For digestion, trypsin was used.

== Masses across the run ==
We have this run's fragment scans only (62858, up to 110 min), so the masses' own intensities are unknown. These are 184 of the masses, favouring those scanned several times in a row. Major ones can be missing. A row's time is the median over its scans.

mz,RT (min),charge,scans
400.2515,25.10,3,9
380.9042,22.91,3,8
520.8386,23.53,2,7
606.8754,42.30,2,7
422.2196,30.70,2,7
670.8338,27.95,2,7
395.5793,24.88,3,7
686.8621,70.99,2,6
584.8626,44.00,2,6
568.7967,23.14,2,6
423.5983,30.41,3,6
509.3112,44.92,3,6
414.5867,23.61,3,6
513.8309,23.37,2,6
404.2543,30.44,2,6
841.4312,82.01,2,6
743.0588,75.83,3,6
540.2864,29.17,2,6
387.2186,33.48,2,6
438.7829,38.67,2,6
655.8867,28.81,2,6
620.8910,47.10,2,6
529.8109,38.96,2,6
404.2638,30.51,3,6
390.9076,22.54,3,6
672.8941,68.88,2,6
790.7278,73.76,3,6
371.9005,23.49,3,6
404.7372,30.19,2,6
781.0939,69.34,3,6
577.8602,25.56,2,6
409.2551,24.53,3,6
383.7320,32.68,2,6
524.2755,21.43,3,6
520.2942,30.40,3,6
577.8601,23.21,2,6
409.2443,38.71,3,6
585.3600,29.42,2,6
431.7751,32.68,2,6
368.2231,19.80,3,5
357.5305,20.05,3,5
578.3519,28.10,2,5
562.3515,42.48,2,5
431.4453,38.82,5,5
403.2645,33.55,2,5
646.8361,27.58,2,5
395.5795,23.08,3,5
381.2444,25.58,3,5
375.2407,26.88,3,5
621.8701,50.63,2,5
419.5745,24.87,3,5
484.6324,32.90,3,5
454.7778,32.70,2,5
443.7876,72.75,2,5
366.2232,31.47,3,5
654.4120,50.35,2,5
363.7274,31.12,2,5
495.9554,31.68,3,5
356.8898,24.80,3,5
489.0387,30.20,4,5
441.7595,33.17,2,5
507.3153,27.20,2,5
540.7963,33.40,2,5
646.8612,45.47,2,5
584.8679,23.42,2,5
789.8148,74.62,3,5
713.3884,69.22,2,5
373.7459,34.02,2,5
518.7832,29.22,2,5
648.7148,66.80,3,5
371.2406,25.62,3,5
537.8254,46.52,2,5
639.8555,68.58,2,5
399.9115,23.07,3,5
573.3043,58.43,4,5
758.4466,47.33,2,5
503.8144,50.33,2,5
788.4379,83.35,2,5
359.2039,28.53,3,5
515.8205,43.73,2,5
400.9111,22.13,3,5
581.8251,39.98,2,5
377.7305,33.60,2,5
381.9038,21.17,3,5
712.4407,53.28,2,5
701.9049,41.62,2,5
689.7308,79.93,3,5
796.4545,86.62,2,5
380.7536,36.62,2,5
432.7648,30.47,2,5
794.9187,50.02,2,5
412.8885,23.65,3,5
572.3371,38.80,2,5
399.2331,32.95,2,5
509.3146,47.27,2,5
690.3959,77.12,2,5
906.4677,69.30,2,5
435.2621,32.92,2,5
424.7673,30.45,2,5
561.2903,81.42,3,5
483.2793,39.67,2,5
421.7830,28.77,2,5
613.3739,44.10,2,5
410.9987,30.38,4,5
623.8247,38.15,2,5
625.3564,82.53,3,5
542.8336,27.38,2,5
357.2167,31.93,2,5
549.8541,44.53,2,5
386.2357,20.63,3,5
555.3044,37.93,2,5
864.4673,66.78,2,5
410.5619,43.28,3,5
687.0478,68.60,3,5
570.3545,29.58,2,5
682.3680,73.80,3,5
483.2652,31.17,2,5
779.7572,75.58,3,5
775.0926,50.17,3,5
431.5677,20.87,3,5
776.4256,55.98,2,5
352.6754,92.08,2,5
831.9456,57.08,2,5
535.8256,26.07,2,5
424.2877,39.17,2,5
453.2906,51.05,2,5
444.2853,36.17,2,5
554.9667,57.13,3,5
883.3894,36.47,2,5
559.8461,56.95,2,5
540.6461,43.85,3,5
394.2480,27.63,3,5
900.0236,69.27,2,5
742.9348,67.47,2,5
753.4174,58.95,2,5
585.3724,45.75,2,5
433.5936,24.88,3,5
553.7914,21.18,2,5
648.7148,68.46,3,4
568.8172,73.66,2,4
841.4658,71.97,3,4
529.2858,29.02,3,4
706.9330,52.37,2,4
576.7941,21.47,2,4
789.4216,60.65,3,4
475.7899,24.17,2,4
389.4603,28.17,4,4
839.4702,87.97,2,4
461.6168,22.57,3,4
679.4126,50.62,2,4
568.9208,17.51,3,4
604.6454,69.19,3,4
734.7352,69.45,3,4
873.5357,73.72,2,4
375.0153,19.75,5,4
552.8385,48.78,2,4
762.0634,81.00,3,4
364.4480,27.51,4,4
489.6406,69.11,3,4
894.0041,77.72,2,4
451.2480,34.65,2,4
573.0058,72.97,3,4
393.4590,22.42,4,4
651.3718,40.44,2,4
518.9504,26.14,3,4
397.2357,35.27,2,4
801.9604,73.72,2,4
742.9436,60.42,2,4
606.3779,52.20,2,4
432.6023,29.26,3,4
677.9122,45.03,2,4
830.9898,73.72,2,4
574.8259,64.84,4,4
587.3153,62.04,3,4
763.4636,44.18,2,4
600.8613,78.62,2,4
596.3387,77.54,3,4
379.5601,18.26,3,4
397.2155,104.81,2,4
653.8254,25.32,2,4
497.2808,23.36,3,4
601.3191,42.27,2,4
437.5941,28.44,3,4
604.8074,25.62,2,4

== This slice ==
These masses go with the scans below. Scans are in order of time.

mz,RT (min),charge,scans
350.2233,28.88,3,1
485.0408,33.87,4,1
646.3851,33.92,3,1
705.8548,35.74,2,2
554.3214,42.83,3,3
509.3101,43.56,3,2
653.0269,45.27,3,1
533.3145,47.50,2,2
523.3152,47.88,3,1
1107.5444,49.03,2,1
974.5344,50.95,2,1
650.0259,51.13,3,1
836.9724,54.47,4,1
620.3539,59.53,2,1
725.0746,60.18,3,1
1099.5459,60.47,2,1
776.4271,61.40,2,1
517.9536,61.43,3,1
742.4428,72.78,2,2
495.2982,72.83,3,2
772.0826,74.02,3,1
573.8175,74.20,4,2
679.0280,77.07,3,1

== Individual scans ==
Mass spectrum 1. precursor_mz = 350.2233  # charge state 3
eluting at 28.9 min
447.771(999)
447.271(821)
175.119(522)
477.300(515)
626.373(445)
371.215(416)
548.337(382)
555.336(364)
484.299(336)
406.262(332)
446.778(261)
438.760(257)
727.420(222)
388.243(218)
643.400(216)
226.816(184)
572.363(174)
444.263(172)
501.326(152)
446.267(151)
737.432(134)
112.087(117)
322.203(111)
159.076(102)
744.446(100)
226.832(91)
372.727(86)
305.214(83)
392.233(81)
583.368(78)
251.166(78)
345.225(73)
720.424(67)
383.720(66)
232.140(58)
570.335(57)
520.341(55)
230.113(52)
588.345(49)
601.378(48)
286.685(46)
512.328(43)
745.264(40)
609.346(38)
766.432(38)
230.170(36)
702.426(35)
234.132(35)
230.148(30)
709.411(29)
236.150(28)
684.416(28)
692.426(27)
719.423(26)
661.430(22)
Interpretation: (+304.21)-TAALGRR
ID confidence: 99%
Next best: none
Fragment ions: 175.119 -> y1, 388.243 -> y3, 501.326 -> y4, 251.166 -> y4++, 572.363 -> y5, 286.685 -> y5++, 643.400 -> y6, 322.203 -> y6++, 406.262 -> b1, 477.300 -> b2, 548.337 -> b3, 371.215 -> y3-NH3, 484.299 -> y4-NH3, 555.336 -> y5-NH3, 626.373 -> y6-NH3, 520.341 -> a3, 112.087 -> R-NH3 immonium, 305.214 -> tag ion

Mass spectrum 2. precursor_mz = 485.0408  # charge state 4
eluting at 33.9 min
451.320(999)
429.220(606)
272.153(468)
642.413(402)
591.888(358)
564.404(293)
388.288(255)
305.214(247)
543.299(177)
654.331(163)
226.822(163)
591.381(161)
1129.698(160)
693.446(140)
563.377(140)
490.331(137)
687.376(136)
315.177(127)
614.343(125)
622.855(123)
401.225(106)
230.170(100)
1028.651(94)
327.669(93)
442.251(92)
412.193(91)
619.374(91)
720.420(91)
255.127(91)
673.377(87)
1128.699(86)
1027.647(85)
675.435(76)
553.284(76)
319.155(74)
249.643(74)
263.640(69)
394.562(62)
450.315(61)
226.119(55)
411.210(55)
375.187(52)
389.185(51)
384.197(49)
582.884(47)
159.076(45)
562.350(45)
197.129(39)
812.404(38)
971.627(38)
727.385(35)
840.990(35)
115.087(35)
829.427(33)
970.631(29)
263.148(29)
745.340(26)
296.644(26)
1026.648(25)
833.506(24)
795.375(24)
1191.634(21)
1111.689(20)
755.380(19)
Interpretation: TGRNPQTGK(+304.21)EIK(+304.21)
ID confidence: 99%
Next best: none
Fragment ions: 451.320 -> y1, 564.404 -> y2, 693.446 -> y3, 563.377 -> y4++, 591.888 -> y5++, 642.413 -> y6++, 159.076 -> b2, 315.177 -> b3, 429.220 -> b4, 263.640 -> b5++, 654.331 -> b6, 327.669 -> b6++, 755.380 -> b7, 812.404 -> b8, 622.855 -> b9++, 687.376 -> b10++, 675.435 -> y3-H2O, 582.884 -> y5-H2O++, 411.210 -> b4-H2O, 412.193 -> b4-NH3, 255.127 -> b5-NH3++, 319.155 -> b6-NH3++, 795.375 -> b8-NH3, 614.343 -> b9-NH3++, 401.225 -> a4, 727.385 -> a7, 226.119 -> internal-PQ, 490.331 -> internal-GK(+304.21), 562.350 -> internal-K(+304.21)E, 591.381 -> internal-TGK(+304.21), 619.374 -> internal-GK(+304.21)E, 720.420 -> internal-TGK(+304.21)E, 305.214 -> tag ion

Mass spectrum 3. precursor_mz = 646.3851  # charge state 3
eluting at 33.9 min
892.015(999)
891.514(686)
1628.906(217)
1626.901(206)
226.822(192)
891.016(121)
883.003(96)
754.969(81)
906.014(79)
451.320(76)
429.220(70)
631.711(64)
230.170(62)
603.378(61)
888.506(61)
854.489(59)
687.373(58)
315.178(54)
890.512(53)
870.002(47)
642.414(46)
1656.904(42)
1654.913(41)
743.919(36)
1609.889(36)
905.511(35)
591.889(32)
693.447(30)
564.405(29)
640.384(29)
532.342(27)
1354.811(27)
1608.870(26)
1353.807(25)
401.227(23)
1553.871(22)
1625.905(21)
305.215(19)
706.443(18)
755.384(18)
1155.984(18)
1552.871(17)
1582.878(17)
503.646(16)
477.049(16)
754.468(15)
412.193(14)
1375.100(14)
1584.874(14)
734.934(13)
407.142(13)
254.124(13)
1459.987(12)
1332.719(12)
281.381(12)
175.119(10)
The same neutral mass as scan 2, in a different charge state and at about the same time. Recurring here: scan 2's b4, b7, b10++, y1, y2, y3, y5++ and y6++.
Interpretation: TGRNPQTGK(+304.21)EIK(+304.21)
ID confidence: 90%
Next best: none
Fragment ions: 451.320 -> y1, 564.405 -> y2, 693.447 -> y3, 591.889 -> y5++, 642.414 -> y6++, 706.443 -> y7++, 754.969 -> y8++, 315.178 -> b3, 429.220 -> b4, 755.384 -> b7, 687.373 -> b10++, 743.919 -> b11++, 412.193 -> b4-NH3, 401.227 -> a4, 640.384 -> precursor-H2O+++, 305.215 -> tag ion

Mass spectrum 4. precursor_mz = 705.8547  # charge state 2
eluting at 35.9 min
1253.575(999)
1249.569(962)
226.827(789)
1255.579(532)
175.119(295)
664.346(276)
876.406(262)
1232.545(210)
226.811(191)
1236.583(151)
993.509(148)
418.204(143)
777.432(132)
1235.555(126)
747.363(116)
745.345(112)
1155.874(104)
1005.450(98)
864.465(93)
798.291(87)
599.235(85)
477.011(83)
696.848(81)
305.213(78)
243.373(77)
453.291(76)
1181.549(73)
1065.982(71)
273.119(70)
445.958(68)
Interpretation: (+304.21)-TEELSEQDR
ID confidence: 99%
Next best: none
Fragment ions: 175.119 -> y1, 418.204 -> y3, 747.363 -> y6, 876.406 -> y7, 1005.450 -> y8, 664.346 -> b3, 777.432 -> b4, 864.465 -> b5, 993.509 -> b6, 1236.583 -> b8, 273.119 -> y2-NH3, 696.848 -> precursor-H2O++, 305.213 -> tag ion

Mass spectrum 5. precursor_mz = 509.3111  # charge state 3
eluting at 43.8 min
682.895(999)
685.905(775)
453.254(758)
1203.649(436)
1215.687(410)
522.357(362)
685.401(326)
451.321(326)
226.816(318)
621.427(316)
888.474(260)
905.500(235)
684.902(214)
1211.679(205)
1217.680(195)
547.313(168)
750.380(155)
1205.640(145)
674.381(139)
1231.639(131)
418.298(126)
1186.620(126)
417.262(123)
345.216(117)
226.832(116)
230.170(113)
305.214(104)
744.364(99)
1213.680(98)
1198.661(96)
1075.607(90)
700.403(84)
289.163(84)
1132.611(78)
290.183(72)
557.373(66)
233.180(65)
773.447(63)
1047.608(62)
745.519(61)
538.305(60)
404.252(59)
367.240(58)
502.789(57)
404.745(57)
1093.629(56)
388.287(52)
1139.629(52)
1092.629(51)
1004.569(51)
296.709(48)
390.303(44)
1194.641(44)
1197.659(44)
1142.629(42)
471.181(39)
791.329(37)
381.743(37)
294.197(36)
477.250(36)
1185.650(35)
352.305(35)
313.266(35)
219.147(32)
Interpretation: (+304.21)-IRDTDVAK(+304.21)
ID confidence: 98%
Next best: none
Fragment ions: 451.321 -> y1, 522.357 -> y2, 621.427 -> y3, 418.298 -> b1, 345.216 -> b3++, 905.500 -> b5, 453.254 -> b5++, 1004.569 -> b6, 502.789 -> b6++, 1075.607 -> b7, 538.305 -> b7++, 557.373 -> b2-NH3, 773.447 -> b4-NH3, 888.474 -> b5-NH3, 390.303 -> a1, 1047.608 -> a7, 305.214 -> tag ion

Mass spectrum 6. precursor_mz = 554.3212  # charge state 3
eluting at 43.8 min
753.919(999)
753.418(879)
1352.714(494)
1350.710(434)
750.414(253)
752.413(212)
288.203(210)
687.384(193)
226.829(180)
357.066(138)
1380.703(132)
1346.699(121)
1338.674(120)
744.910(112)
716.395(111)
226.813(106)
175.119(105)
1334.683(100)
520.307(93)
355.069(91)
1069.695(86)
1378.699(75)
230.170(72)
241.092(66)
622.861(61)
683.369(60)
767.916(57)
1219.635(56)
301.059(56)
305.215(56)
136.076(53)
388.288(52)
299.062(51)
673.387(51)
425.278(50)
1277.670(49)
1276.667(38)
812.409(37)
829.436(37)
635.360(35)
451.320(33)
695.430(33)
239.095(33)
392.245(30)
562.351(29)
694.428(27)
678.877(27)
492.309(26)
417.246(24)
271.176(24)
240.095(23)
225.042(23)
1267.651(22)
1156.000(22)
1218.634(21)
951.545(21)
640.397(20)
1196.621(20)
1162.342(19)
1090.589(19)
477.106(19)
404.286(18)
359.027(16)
Interpretation: (+304.21)-SGAYEK(+304.21)ELR
ID confidence: 99%
Next best: none
Fragment ions: 175.119 -> y1, 288.203 -> y2, 417.246 -> y3, 425.278 -> y4++, 635.360 -> y8++, 392.245 -> b1, 520.307 -> b3, 683.369 -> b4, 812.409 -> b5, 622.861 -> b6++, 687.384 -> b7++, 271.176 -> y2-NH3, 492.309 -> a3, 136.076 -> Y immonium, 305.215 -> tag ion

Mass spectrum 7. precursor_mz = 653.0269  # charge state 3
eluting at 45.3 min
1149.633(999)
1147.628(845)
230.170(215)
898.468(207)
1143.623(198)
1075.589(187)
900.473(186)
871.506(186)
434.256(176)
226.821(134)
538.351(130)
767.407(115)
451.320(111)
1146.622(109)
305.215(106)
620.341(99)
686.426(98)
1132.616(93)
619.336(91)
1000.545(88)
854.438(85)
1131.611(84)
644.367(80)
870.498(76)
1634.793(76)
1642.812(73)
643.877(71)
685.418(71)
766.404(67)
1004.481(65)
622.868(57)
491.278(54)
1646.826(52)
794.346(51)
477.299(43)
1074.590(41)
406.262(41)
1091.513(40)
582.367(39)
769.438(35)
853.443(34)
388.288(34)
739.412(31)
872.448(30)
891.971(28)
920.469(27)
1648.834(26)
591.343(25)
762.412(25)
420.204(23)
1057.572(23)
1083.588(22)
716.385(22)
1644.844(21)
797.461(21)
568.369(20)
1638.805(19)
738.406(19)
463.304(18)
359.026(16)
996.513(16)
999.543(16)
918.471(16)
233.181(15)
Interpretation: (+304.21)-EK(+304.21)SPISTGEMNR
ID confidence: 90%
Next best: none
Fragment ions: 420.204 -> y3, 794.346 -> y7, 1004.481 -> y9, 1091.513 -> y10, 762.412 -> y11++, 434.256 -> b1, 477.299 -> b3++, 582.367 -> b5++, 769.438 -> b9++, 406.262 -> a1, 305.215 -> tag ion

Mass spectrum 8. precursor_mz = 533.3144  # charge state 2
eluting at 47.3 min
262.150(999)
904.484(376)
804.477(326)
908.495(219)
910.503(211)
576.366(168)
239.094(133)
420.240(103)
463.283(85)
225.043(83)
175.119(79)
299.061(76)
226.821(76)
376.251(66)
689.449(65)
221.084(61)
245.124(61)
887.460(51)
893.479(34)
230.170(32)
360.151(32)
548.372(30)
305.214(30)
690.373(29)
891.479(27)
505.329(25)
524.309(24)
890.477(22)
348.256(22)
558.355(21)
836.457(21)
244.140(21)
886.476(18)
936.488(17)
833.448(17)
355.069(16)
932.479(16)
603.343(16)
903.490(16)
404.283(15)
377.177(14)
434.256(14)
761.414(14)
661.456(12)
Interpretation: (+304.21)-ASLIDSR
ID confidence: 99%
Next best: none
Fragment ions: 175.119 -> y1, 262.150 -> y2, 377.177 -> y3, 603.343 -> y5, 690.373 -> y6, 376.251 -> b1, 463.283 -> b2, 576.366 -> b3, 689.449 -> b4, 804.477 -> b5, 244.140 -> y2-H2O, 245.124 -> y2-NH3, 360.151 -> y3-NH3, 558.355 -> b3-H2O, 348.256 -> a1, 548.372 -> a3, 661.456 -> a4, 524.309 -> precursor-H2O++, 305.214 -> tag ion

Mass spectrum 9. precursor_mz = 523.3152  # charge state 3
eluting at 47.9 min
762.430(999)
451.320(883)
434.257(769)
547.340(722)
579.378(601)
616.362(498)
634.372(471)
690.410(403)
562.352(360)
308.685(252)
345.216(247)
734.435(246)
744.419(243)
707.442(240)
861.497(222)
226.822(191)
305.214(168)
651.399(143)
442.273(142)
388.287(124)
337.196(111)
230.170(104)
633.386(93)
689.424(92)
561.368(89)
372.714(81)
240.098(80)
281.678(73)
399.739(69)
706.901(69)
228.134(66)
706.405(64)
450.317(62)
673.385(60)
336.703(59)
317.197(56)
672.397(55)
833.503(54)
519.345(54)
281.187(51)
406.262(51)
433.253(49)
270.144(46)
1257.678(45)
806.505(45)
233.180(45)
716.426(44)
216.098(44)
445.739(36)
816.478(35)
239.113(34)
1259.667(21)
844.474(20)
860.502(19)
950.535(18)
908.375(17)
Interpretation: (+304.21)-ELSQVQQK(+304.21)
ID confidence: 99%
Next best: none
Fragment ions: 451.320 -> y1, 579.378 -> y2, 707.442 -> y3, 806.505 -> y4, 434.257 -> b1, 547.340 -> b2, 634.372 -> b3, 762.430 -> b4, 861.497 -> b5, 561.368 -> y2-H2O, 562.352 -> y2-NH3, 281.678 -> y2-NH3++, 689.424 -> y3-H2O, 690.410 -> y3-NH3, 616.362 -> b3-H2O, 744.419 -> b4-H2O, 844.474 -> b5-NH3, 406.262 -> a1, 519.345 -> a2, 734.435 -> a4, 833.503 -> a5, 216.098 -> internal-SQ, 228.134 -> internal-QV, 305.214 -> tag ion

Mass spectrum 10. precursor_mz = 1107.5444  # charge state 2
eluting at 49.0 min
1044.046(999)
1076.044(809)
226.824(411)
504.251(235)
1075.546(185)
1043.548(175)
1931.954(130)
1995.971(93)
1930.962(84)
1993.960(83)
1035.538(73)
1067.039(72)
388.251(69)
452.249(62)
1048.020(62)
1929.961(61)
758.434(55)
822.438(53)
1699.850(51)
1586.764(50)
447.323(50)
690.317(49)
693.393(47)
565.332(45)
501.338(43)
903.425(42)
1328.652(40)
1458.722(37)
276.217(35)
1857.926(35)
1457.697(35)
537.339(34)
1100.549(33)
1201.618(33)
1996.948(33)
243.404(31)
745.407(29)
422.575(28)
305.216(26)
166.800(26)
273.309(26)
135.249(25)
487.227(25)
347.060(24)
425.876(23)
Interpretation: (+304.21)-M(+15.99)IQEQTM(+15.99)LNVADNSGAR
ID confidence: 90%
Next best: none
Fragment ions: 504.251 -> y5, 690.317 -> y7, 903.425 -> y9, 452.249 -> b1, 565.332 -> b2, 693.393 -> b3, 822.438 -> b4, 487.227 -> y5-NH3, 1328.652 -> y13-CH4SO, 1457.697 -> y14-CH4SO, 501.338 -> b2-CH4SO, 758.434 -> b4-CH4SO, 537.339 -> a2, 1075.546 -> precursor-CH4SO++, 305.216 -> tag ion

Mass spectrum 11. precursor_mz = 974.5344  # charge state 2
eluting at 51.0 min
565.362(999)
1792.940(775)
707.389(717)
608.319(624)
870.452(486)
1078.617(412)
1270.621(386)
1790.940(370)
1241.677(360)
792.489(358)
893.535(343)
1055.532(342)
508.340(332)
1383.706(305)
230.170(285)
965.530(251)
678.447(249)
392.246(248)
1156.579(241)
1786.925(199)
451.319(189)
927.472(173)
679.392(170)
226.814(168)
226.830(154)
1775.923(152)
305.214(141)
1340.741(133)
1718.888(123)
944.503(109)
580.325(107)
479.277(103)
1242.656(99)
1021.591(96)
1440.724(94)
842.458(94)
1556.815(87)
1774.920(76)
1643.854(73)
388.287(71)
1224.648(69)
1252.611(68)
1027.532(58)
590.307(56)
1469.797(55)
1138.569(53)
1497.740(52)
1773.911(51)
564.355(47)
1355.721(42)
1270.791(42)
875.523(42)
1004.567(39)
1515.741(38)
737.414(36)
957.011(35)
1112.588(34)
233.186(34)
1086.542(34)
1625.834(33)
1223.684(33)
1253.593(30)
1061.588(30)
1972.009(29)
Interpretation: (+304.21)-SSEVYGQTNIGGK(+304.21)
ID confidence: 99%
Next best: none
Fragment ions: 451.319 -> y1, 508.340 -> y2, 565.362 -> y3, 678.447 -> y4, 792.489 -> y5, 893.535 -> y6, 1021.591 -> y7, 1078.617 -> y8, 1241.677 -> y9, 1340.741 -> y10, 1469.797 -> y11, 1556.815 -> y12, 392.246 -> b1, 479.277 -> b2, 608.319 -> b3, 707.389 -> b4, 870.452 -> b5, 927.472 -> b6, 1055.532 -> b7, 1156.579 -> b8, 1270.621 -> b9, 1383.706 -> b10, 1440.724 -> b11, 1497.740 -> b12, 875.523 -> y6-H2O, 1004.567 -> y7-NH3, 1061.588 -> y8-NH3, 1224.648 -> y9-NH3, 590.307 -> b3-H2O, 1138.569 -> b8-H2O, 1252.611 -> b9-H2O, 1253.593 -> b9-NH3, 580.325 -> a3, 679.392 -> a4, 842.458 -> a5, 1027.532 -> a7, 965.530 -> precursor-H2O++, 305.214 -> tag ion

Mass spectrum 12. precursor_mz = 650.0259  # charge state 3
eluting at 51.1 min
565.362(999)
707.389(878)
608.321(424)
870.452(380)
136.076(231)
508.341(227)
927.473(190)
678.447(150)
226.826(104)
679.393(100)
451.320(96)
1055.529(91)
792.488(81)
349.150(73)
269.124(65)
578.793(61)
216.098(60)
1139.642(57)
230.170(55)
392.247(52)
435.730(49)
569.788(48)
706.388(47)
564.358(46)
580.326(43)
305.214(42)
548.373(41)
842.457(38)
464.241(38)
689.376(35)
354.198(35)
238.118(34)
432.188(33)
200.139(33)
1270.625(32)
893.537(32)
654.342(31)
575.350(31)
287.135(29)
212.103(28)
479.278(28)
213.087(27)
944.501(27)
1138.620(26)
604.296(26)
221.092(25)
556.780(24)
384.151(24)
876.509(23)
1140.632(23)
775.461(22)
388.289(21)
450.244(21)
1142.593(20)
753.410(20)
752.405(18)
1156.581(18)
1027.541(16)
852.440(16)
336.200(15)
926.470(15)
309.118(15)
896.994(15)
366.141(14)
Same neutral mass as scan 11, at another charge and at about the same time. Shared peaks include scan 11's b8, b9, y1, y2, y3, y4, y5 and y6.
Interpretation: (+304.21)-SSEVYGQTNIGGK(+304.21)
ID confidence: 99%
Next best: none
Fragment ions: 451.320 -> y1, 508.341 -> y2, 565.362 -> y3, 678.447 -> y4, 792.488 -> y5, 893.537 -> y6, 392.247 -> b1, 479.278 -> b2, 608.321 -> b3, 707.389 -> b4, 870.452 -> b5, 927.473 -> b6, 1055.529 -> b7, 1156.581 -> b8, 1270.625 -> b9, 775.461 -> y5-NH3, 876.509 -> y6-NH3, 689.376 -> b4-H2O, 852.440 -> b5-H2O, 580.326 -> a3, 679.393 -> a4, 842.457 -> a5, 1027.541 -> a7, 216.098 -> internal-TN, 221.092 -> internal-YG, 269.124 -> internal-GQT-H2O, 287.135 -> internal-GQT, 349.150 -> internal-YGQ, 136.076 -> Y immonium, 305.214 -> tag ion

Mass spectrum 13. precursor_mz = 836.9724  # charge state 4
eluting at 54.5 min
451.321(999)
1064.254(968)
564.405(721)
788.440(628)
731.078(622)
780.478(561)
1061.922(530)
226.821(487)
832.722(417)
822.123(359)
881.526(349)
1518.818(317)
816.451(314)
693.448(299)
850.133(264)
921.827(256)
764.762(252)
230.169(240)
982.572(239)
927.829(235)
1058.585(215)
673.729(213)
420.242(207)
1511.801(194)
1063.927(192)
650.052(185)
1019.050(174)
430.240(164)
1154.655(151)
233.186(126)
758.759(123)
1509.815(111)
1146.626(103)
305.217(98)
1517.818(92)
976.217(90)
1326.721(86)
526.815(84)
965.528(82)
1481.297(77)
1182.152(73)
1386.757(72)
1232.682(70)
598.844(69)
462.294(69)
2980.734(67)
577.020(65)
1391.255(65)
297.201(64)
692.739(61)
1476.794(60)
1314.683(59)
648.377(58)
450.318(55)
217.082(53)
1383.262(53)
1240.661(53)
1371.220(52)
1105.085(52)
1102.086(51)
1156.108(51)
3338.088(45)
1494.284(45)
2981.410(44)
Interpretation: (+304.21)-DAK(+304.21)EGSVK(+304.21)GYAGDTATTSEIK(+304.21)
ID confidence: 99%
Next best: none
Fragment ions: 451.321 -> y1, 564.405 -> y2, 693.448 -> y3, 780.478 -> y4, 881.526 -> y5, 982.572 -> y6, 1154.655 -> y8, 1326.721 -> y10, 420.242 -> b1, 462.294 -> b3++, 526.815 -> b4++, 598.844 -> b6++, 648.377 -> b7++, 650.052 -> b10+++, 673.729 -> b11+++, 692.739 -> b12+++, 731.078 -> b13+++, 1146.626 -> b14++, 764.762 -> b14+++, 1182.152 -> b15++, 788.440 -> b15+++, 1232.682 -> b16++, 822.123 -> b16+++, 1391.255 -> b19++, 927.829 -> b19+++, 965.528 -> b20+++, 832.722 -> precursor-NH3++++, 217.082 -> internal-DT, 305.217 -> tag ion

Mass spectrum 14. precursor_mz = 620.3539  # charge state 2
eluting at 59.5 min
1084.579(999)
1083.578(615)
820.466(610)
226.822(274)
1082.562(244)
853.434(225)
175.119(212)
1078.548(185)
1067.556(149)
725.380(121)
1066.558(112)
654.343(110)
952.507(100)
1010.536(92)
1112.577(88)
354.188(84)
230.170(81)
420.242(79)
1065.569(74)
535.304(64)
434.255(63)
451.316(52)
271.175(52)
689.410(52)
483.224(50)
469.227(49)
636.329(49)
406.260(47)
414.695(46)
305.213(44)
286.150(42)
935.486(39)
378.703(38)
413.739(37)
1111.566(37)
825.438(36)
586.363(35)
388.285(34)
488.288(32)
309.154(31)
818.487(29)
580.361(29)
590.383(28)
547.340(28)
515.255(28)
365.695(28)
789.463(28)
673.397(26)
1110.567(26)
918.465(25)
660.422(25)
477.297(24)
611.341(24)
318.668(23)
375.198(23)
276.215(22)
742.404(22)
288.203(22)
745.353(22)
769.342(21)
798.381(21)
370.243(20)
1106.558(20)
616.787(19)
Interpretation: (+304.21)-DFSAQVLR
ID confidence: 99%
Next best: none
Fragment ions: 175.119 -> y1, 288.203 -> y2, 586.363 -> y5, 673.397 -> y6, 820.466 -> y7, 420.242 -> b1, 654.343 -> b3, 725.380 -> b4, 853.434 -> b5, 952.507 -> b6, 271.175 -> y2-NH3, 370.243 -> y3-NH3, 636.329 -> b3-H2O, 935.486 -> b6-NH3, 825.438 -> a5, 611.341 -> precursor-H2O++, 305.213 -> tag ion

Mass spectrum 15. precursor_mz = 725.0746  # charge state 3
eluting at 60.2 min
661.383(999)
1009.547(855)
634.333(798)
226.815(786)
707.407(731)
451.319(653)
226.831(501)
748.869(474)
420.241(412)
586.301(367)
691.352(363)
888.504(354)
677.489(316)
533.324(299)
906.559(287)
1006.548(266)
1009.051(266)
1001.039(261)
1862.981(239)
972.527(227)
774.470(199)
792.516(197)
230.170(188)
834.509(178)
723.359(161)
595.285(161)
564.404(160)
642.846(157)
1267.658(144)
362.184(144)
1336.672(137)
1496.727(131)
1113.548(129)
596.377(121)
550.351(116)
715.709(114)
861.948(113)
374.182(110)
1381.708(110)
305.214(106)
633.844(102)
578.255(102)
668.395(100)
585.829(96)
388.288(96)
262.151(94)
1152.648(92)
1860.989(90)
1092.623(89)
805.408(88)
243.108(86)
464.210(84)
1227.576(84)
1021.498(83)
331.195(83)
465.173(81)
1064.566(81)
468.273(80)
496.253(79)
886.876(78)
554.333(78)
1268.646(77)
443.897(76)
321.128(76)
Interpretation: (+304.21)-YSLRQEAN(+0.98)NDILK(+304.21)
ID confidence: 98%
Next best: none
Fragment ions: 451.319 -> y1, 564.404 -> y2, 677.489 -> y3, 792.516 -> y4, 906.559 -> y5, 1092.623 -> y7, 468.273 -> b1, 668.395 -> b3, 1267.658 -> b8, 634.333 -> b8++, 1381.708 -> b9, 691.352 -> b9++, 1496.727 -> b10, 748.869 -> b10++, 805.408 -> b11++, 861.948 -> b12++, 1064.566 -> b6-NH3, 305.214 -> tag ion

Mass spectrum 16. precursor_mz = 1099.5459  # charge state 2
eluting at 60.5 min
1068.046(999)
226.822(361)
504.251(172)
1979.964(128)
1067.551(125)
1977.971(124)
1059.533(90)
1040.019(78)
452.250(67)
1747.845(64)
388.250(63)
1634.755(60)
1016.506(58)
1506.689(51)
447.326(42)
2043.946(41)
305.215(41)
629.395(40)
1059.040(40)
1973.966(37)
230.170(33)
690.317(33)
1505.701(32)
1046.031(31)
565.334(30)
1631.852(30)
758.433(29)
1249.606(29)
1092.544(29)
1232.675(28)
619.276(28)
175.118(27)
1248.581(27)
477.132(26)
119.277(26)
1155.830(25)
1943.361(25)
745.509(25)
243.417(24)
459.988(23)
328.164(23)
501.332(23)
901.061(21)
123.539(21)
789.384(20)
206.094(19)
Against scan 10, the neutral mass is about 16.00 Da lighter. Recurring here: that scan's b1, b2, y5 and y7.
Interpretation: (+304.21)-M(+15.99)IQEQTMLNVADNSGAR
ID confidence: 90%
Next best: none
Fragment ions: 175.118 -> y1, 504.251 -> y5, 619.276 -> y6, 690.317 -> y7, 789.384 -> y8, 1016.506 -> y10, 1248.581 -> y12, 1505.701 -> y14, 452.250 -> b1, 565.334 -> b2, 501.332 -> b2-CH4SO, 629.395 -> b3-CH4SO, 758.433 -> b4-CH4SO, 1067.551 -> precursor-CH4SO++, 305.215 -> tag ion

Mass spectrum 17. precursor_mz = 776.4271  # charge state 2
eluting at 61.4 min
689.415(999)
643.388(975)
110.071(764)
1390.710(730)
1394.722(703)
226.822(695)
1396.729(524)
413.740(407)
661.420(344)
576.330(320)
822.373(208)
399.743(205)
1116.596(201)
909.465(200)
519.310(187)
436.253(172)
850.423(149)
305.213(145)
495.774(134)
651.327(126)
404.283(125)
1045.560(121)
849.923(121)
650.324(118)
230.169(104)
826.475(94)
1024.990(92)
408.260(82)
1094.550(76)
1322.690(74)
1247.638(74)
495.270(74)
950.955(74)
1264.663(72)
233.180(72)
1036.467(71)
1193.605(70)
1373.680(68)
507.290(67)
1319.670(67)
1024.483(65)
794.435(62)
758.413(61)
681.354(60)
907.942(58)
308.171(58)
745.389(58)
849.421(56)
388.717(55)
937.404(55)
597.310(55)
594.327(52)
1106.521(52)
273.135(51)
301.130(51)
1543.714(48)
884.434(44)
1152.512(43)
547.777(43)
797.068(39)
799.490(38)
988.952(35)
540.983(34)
Interpretation: (+304.21)-MASSLDGQVALR
ID confidence: 99%
Next best: none
Fragment ions: 643.388 -> y6, 758.413 -> y7, 1045.560 -> y10, 1116.596 -> y11, 436.253 -> b1, 507.290 -> b2, 594.327 -> b3, 681.354 -> b4, 794.435 -> b5, 909.465 -> b6, 1094.550 -> b8, 1193.605 -> b9, 408.260 -> a1, 305.213 -> tag ion

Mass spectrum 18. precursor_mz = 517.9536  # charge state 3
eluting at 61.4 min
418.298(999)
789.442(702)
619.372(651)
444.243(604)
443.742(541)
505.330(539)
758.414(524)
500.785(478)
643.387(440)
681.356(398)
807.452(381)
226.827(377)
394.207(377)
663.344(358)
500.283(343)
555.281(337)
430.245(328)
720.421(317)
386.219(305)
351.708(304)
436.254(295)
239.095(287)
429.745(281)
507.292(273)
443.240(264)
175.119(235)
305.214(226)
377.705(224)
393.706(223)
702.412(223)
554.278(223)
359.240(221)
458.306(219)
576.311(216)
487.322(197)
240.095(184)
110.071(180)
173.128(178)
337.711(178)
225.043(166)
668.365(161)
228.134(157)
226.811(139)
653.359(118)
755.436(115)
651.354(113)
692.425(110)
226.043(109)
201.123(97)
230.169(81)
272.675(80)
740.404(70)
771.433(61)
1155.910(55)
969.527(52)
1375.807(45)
Same neutral mass as scan 17, at another charge and at about the same time. The peaks in common include that scan's b1, b2, b4, y6 and y7.
Interpretation: (+304.21)-MASSLDGQVALR
ID confidence: 99%
Next best: none
Fragment ions: 175.119 -> y1, 359.240 -> y3, 458.306 -> y4, 643.387 -> y6, 758.414 -> y7, 436.254 -> b1, 507.292 -> b2, 681.356 -> b4, 740.404 -> y7-H2O, 576.311 -> b3-H2O, 663.344 -> b4-H2O, 653.359 -> a4, 305.214 -> tag ion

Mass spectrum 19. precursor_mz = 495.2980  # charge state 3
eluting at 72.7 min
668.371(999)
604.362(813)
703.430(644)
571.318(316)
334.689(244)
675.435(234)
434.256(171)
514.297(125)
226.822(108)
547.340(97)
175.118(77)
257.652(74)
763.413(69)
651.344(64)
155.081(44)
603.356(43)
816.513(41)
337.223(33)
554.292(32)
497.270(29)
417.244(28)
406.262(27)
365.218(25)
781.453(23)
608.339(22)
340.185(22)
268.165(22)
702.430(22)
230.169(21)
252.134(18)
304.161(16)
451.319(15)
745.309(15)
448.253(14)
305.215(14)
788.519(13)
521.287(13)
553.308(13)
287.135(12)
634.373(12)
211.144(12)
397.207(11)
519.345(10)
Interpretation: (+304.21)-EIGVIPGPLER
ID confidence: 99%
Next best: none
Fragment ions: 175.118 -> y1, 304.161 -> y2, 417.244 -> y3, 514.297 -> y4, 257.652 -> y4++, 571.318 -> y5, 668.371 -> y6, 334.689 -> y6++, 781.453 -> y7, 434.256 -> b1, 547.340 -> b2, 604.362 -> b3, 703.430 -> b4, 816.513 -> b5, 287.135 -> y2-NH3, 497.270 -> y4-NH3, 553.308 -> y5-H2O, 554.292 -> y5-NH3, 651.344 -> y6-NH3, 406.262 -> a1, 519.345 -> a2, 675.435 -> a4, 788.519 -> a5, 155.081 -> internal-PG, 211.144 -> internal-IP, 252.134 -> internal-PGP, 268.165 -> internal-IPG, 340.185 -> internal-PLE, 365.218 -> internal-IPGP, 397.207 -> internal-GPLE, 305.215 -> tag ion

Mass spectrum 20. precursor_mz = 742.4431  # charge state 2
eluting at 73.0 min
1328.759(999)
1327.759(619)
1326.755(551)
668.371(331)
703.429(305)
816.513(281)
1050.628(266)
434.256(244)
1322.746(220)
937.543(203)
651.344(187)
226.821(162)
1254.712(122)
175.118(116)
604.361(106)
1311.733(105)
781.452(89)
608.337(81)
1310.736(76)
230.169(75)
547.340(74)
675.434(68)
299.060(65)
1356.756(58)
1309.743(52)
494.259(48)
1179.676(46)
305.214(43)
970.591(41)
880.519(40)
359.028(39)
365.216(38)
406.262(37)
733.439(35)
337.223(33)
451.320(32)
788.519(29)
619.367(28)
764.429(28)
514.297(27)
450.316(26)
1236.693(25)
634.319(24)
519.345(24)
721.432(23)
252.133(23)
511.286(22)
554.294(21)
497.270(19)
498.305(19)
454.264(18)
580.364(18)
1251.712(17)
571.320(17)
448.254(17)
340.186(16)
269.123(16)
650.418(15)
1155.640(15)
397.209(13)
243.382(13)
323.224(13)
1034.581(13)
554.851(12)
Same neutral mass as scan 19, at another charge and at about the same time. The peaks in common include that scan's b3, b4, b5, y1, y4, y5, y6 and y7.
Interpretation: (+304.21)-EIGVIPGPLER
ID confidence: 99%
Next best: none
Fragment ions: 175.118 -> y1, 514.297 -> y4, 571.320 -> y5, 668.371 -> y6, 781.452 -> y7, 880.519 -> y8, 937.543 -> y9, 1050.628 -> y10, 434.256 -> b1, 547.340 -> b2, 604.361 -> b3, 703.429 -> b4, 816.513 -> b5, 970.591 -> b7, 497.270 -> y4-NH3, 554.294 -> y5-NH3, 651.344 -> y6-NH3, 764.429 -> y7-NH3, 406.262 -> a1, 519.345 -> a2, 675.434 -> a4, 788.519 -> a5, 733.439 -> precursor-H2O++, 252.133 -> internal-PGP, 340.186 -> internal-PLE, 365.216 -> internal-IPGP, 397.209 -> internal-GPLE, 494.259 -> internal-PGPLE, 305.214 -> tag ion

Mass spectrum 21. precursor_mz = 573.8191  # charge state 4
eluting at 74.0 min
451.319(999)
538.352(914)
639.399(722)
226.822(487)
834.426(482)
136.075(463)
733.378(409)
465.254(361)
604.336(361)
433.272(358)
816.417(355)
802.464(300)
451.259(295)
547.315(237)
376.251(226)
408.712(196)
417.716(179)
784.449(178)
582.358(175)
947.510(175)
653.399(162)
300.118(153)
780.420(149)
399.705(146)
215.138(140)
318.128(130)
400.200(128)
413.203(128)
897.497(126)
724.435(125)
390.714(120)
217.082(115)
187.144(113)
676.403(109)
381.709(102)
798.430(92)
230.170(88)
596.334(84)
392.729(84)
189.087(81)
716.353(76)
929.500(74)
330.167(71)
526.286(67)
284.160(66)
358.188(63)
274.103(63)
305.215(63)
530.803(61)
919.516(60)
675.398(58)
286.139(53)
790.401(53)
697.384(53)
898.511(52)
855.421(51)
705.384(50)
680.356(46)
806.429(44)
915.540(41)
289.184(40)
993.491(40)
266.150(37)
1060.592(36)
Interpretation: (+304.21)-AGNGETILTSELYTSK(+304.21)
ID confidence: 99%
Next best: none
Fragment ions: 451.319 -> y1, 538.352 -> y2, 639.399 -> y3, 802.464 -> y4, 915.540 -> y5, 376.251 -> b1, 433.272 -> b2, 547.315 -> b3, 604.336 -> b4, 733.378 -> b5, 834.426 -> b6, 947.510 -> b7, 1060.592 -> b8, 784.449 -> y4-H2O, 392.729 -> y4-H2O++, 898.511 -> y5-NH3, 716.353 -> b5-NH3, 816.417 -> b6-H2O, 929.500 -> b7-H2O, 705.384 -> a5, 806.429 -> a6, 919.516 -> a7, 187.144 -> internal-TI-CO, 189.087 -> internal-TS, 215.138 -> internal-TI, 217.082 -> internal-SE, 300.118 -> internal-TSE-H2O, 318.128 -> internal-TSE, 330.167 -> internal-SEL, 136.075 -> Y immonium, 305.215 -> tag ion

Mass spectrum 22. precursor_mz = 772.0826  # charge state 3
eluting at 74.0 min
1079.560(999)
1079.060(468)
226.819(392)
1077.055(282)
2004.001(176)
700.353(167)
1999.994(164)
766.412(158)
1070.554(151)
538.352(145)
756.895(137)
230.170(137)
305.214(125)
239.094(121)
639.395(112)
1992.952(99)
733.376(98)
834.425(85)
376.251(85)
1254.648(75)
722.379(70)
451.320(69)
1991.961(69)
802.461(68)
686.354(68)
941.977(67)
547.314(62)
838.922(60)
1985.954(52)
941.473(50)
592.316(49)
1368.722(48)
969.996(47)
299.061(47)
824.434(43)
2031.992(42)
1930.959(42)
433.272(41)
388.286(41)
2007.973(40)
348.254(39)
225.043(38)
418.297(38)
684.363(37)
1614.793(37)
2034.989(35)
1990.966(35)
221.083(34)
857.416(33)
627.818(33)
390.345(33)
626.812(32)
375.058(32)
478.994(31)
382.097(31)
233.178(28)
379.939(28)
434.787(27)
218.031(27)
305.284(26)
Relative to scan 21, this peptide measures about 21.98 Da heavier. Recurring here: that scan's b2, b3, b5, b6, y1, y2, y3 and y4.
Interpretation: (+304.21)-AGNGETILTSELYTSK(+304.21) plus a sodium ion in place of a proton (+21.982 Da), site not determined
ID confidence: 90%
Next best: none
Fragment ions: 451.320 -> y1, 538.352 -> y2, 639.395 -> y3, 802.461 -> y4, 1254.648 -> y8, 627.818 -> y8++, 684.363 -> y9++, 969.996 -> y15++, 376.251 -> b1, 433.272 -> b2, 547.314 -> b3, 733.376 -> b5, 834.425 -> b6, 348.254 -> a1, 766.412 -> precursor-NH3+++, 305.214 -> tag ion

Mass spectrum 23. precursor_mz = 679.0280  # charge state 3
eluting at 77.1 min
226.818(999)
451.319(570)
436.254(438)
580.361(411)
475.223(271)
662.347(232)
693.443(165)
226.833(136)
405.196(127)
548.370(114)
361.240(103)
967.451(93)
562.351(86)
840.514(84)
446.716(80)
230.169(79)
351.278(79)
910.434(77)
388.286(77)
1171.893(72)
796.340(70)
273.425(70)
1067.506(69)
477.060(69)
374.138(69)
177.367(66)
Interpretation: (+304.21)-MPEM(+15.99)TGVEFLEK(+304.21)
ID confidence: 99%
Next best: none
Fragment ions: 451.319 -> y1, 580.361 -> y2, 693.443 -> y3, 840.514 -> y4, 436.254 -> b1, 662.347 -> b3, 910.434 -> b5, 967.451 -> b6, 562.351 -> y2-H2O, 374.138 -> internal-PEM(+15.99)

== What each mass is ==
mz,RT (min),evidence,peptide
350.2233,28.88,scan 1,(+304.21)-TAALGRR
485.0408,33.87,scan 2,TGRNPQTGK(+304.21)EIK(+304.21)
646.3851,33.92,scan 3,TGRNPQTGK(+304.21)EIK(+304.21)
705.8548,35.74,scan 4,(+304.21)-TEELSEQDR
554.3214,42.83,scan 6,(+304.21)-SGAYEK(+304.21)ELR
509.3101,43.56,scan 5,(+304.21)-IRDTDVAK(+304.21)
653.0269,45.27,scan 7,(+304.21)-EK(+304.21)SPISTGEMNR
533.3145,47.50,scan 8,(+304.21)-ASLIDSR
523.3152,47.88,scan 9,(+304.21)-ELSQVQQK(+304.21)
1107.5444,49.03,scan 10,(+304.21)-M(+15.99)IQEQTM(+15.99)LNVADNSGAR
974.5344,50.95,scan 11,(+304.21)-SSEVYGQTNIGGK(+304.21)
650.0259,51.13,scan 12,(+304.21)-SSEVYGQTNIGGK(+304.21)
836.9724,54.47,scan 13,(+304.21)-DAK(+304.21)EGSVK(+304.21)GYAGDTATTSEIK(+304.21)
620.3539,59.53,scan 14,(+304.21)-DFSAQVLR
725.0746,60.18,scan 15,(+304.21)-YSLRQEAN(+0.98)NDILK(+304.21)
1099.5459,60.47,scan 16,(+304.21)-M(+15.99)IQEQTMLNVADNSGAR
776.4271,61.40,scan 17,(+304.21)-MASSLDGQVALR
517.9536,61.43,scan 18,(+304.21)-MASSLDGQVALR
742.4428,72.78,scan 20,(+304.21)-EIGVIPGPLER
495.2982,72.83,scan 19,(+304.21)-EIGVIPGPLER
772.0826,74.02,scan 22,(+304.21)-AGNGETILTSELYTSK(+304.21) + a sodium ion in place of a proton (+21.982 Da) (site open)
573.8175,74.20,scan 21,(+304.21)-AGNGETILTSELYTSK(+304.21)
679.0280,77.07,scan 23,(+304.21)-MPEM(+15.99)TGVEFLEK(+304.21)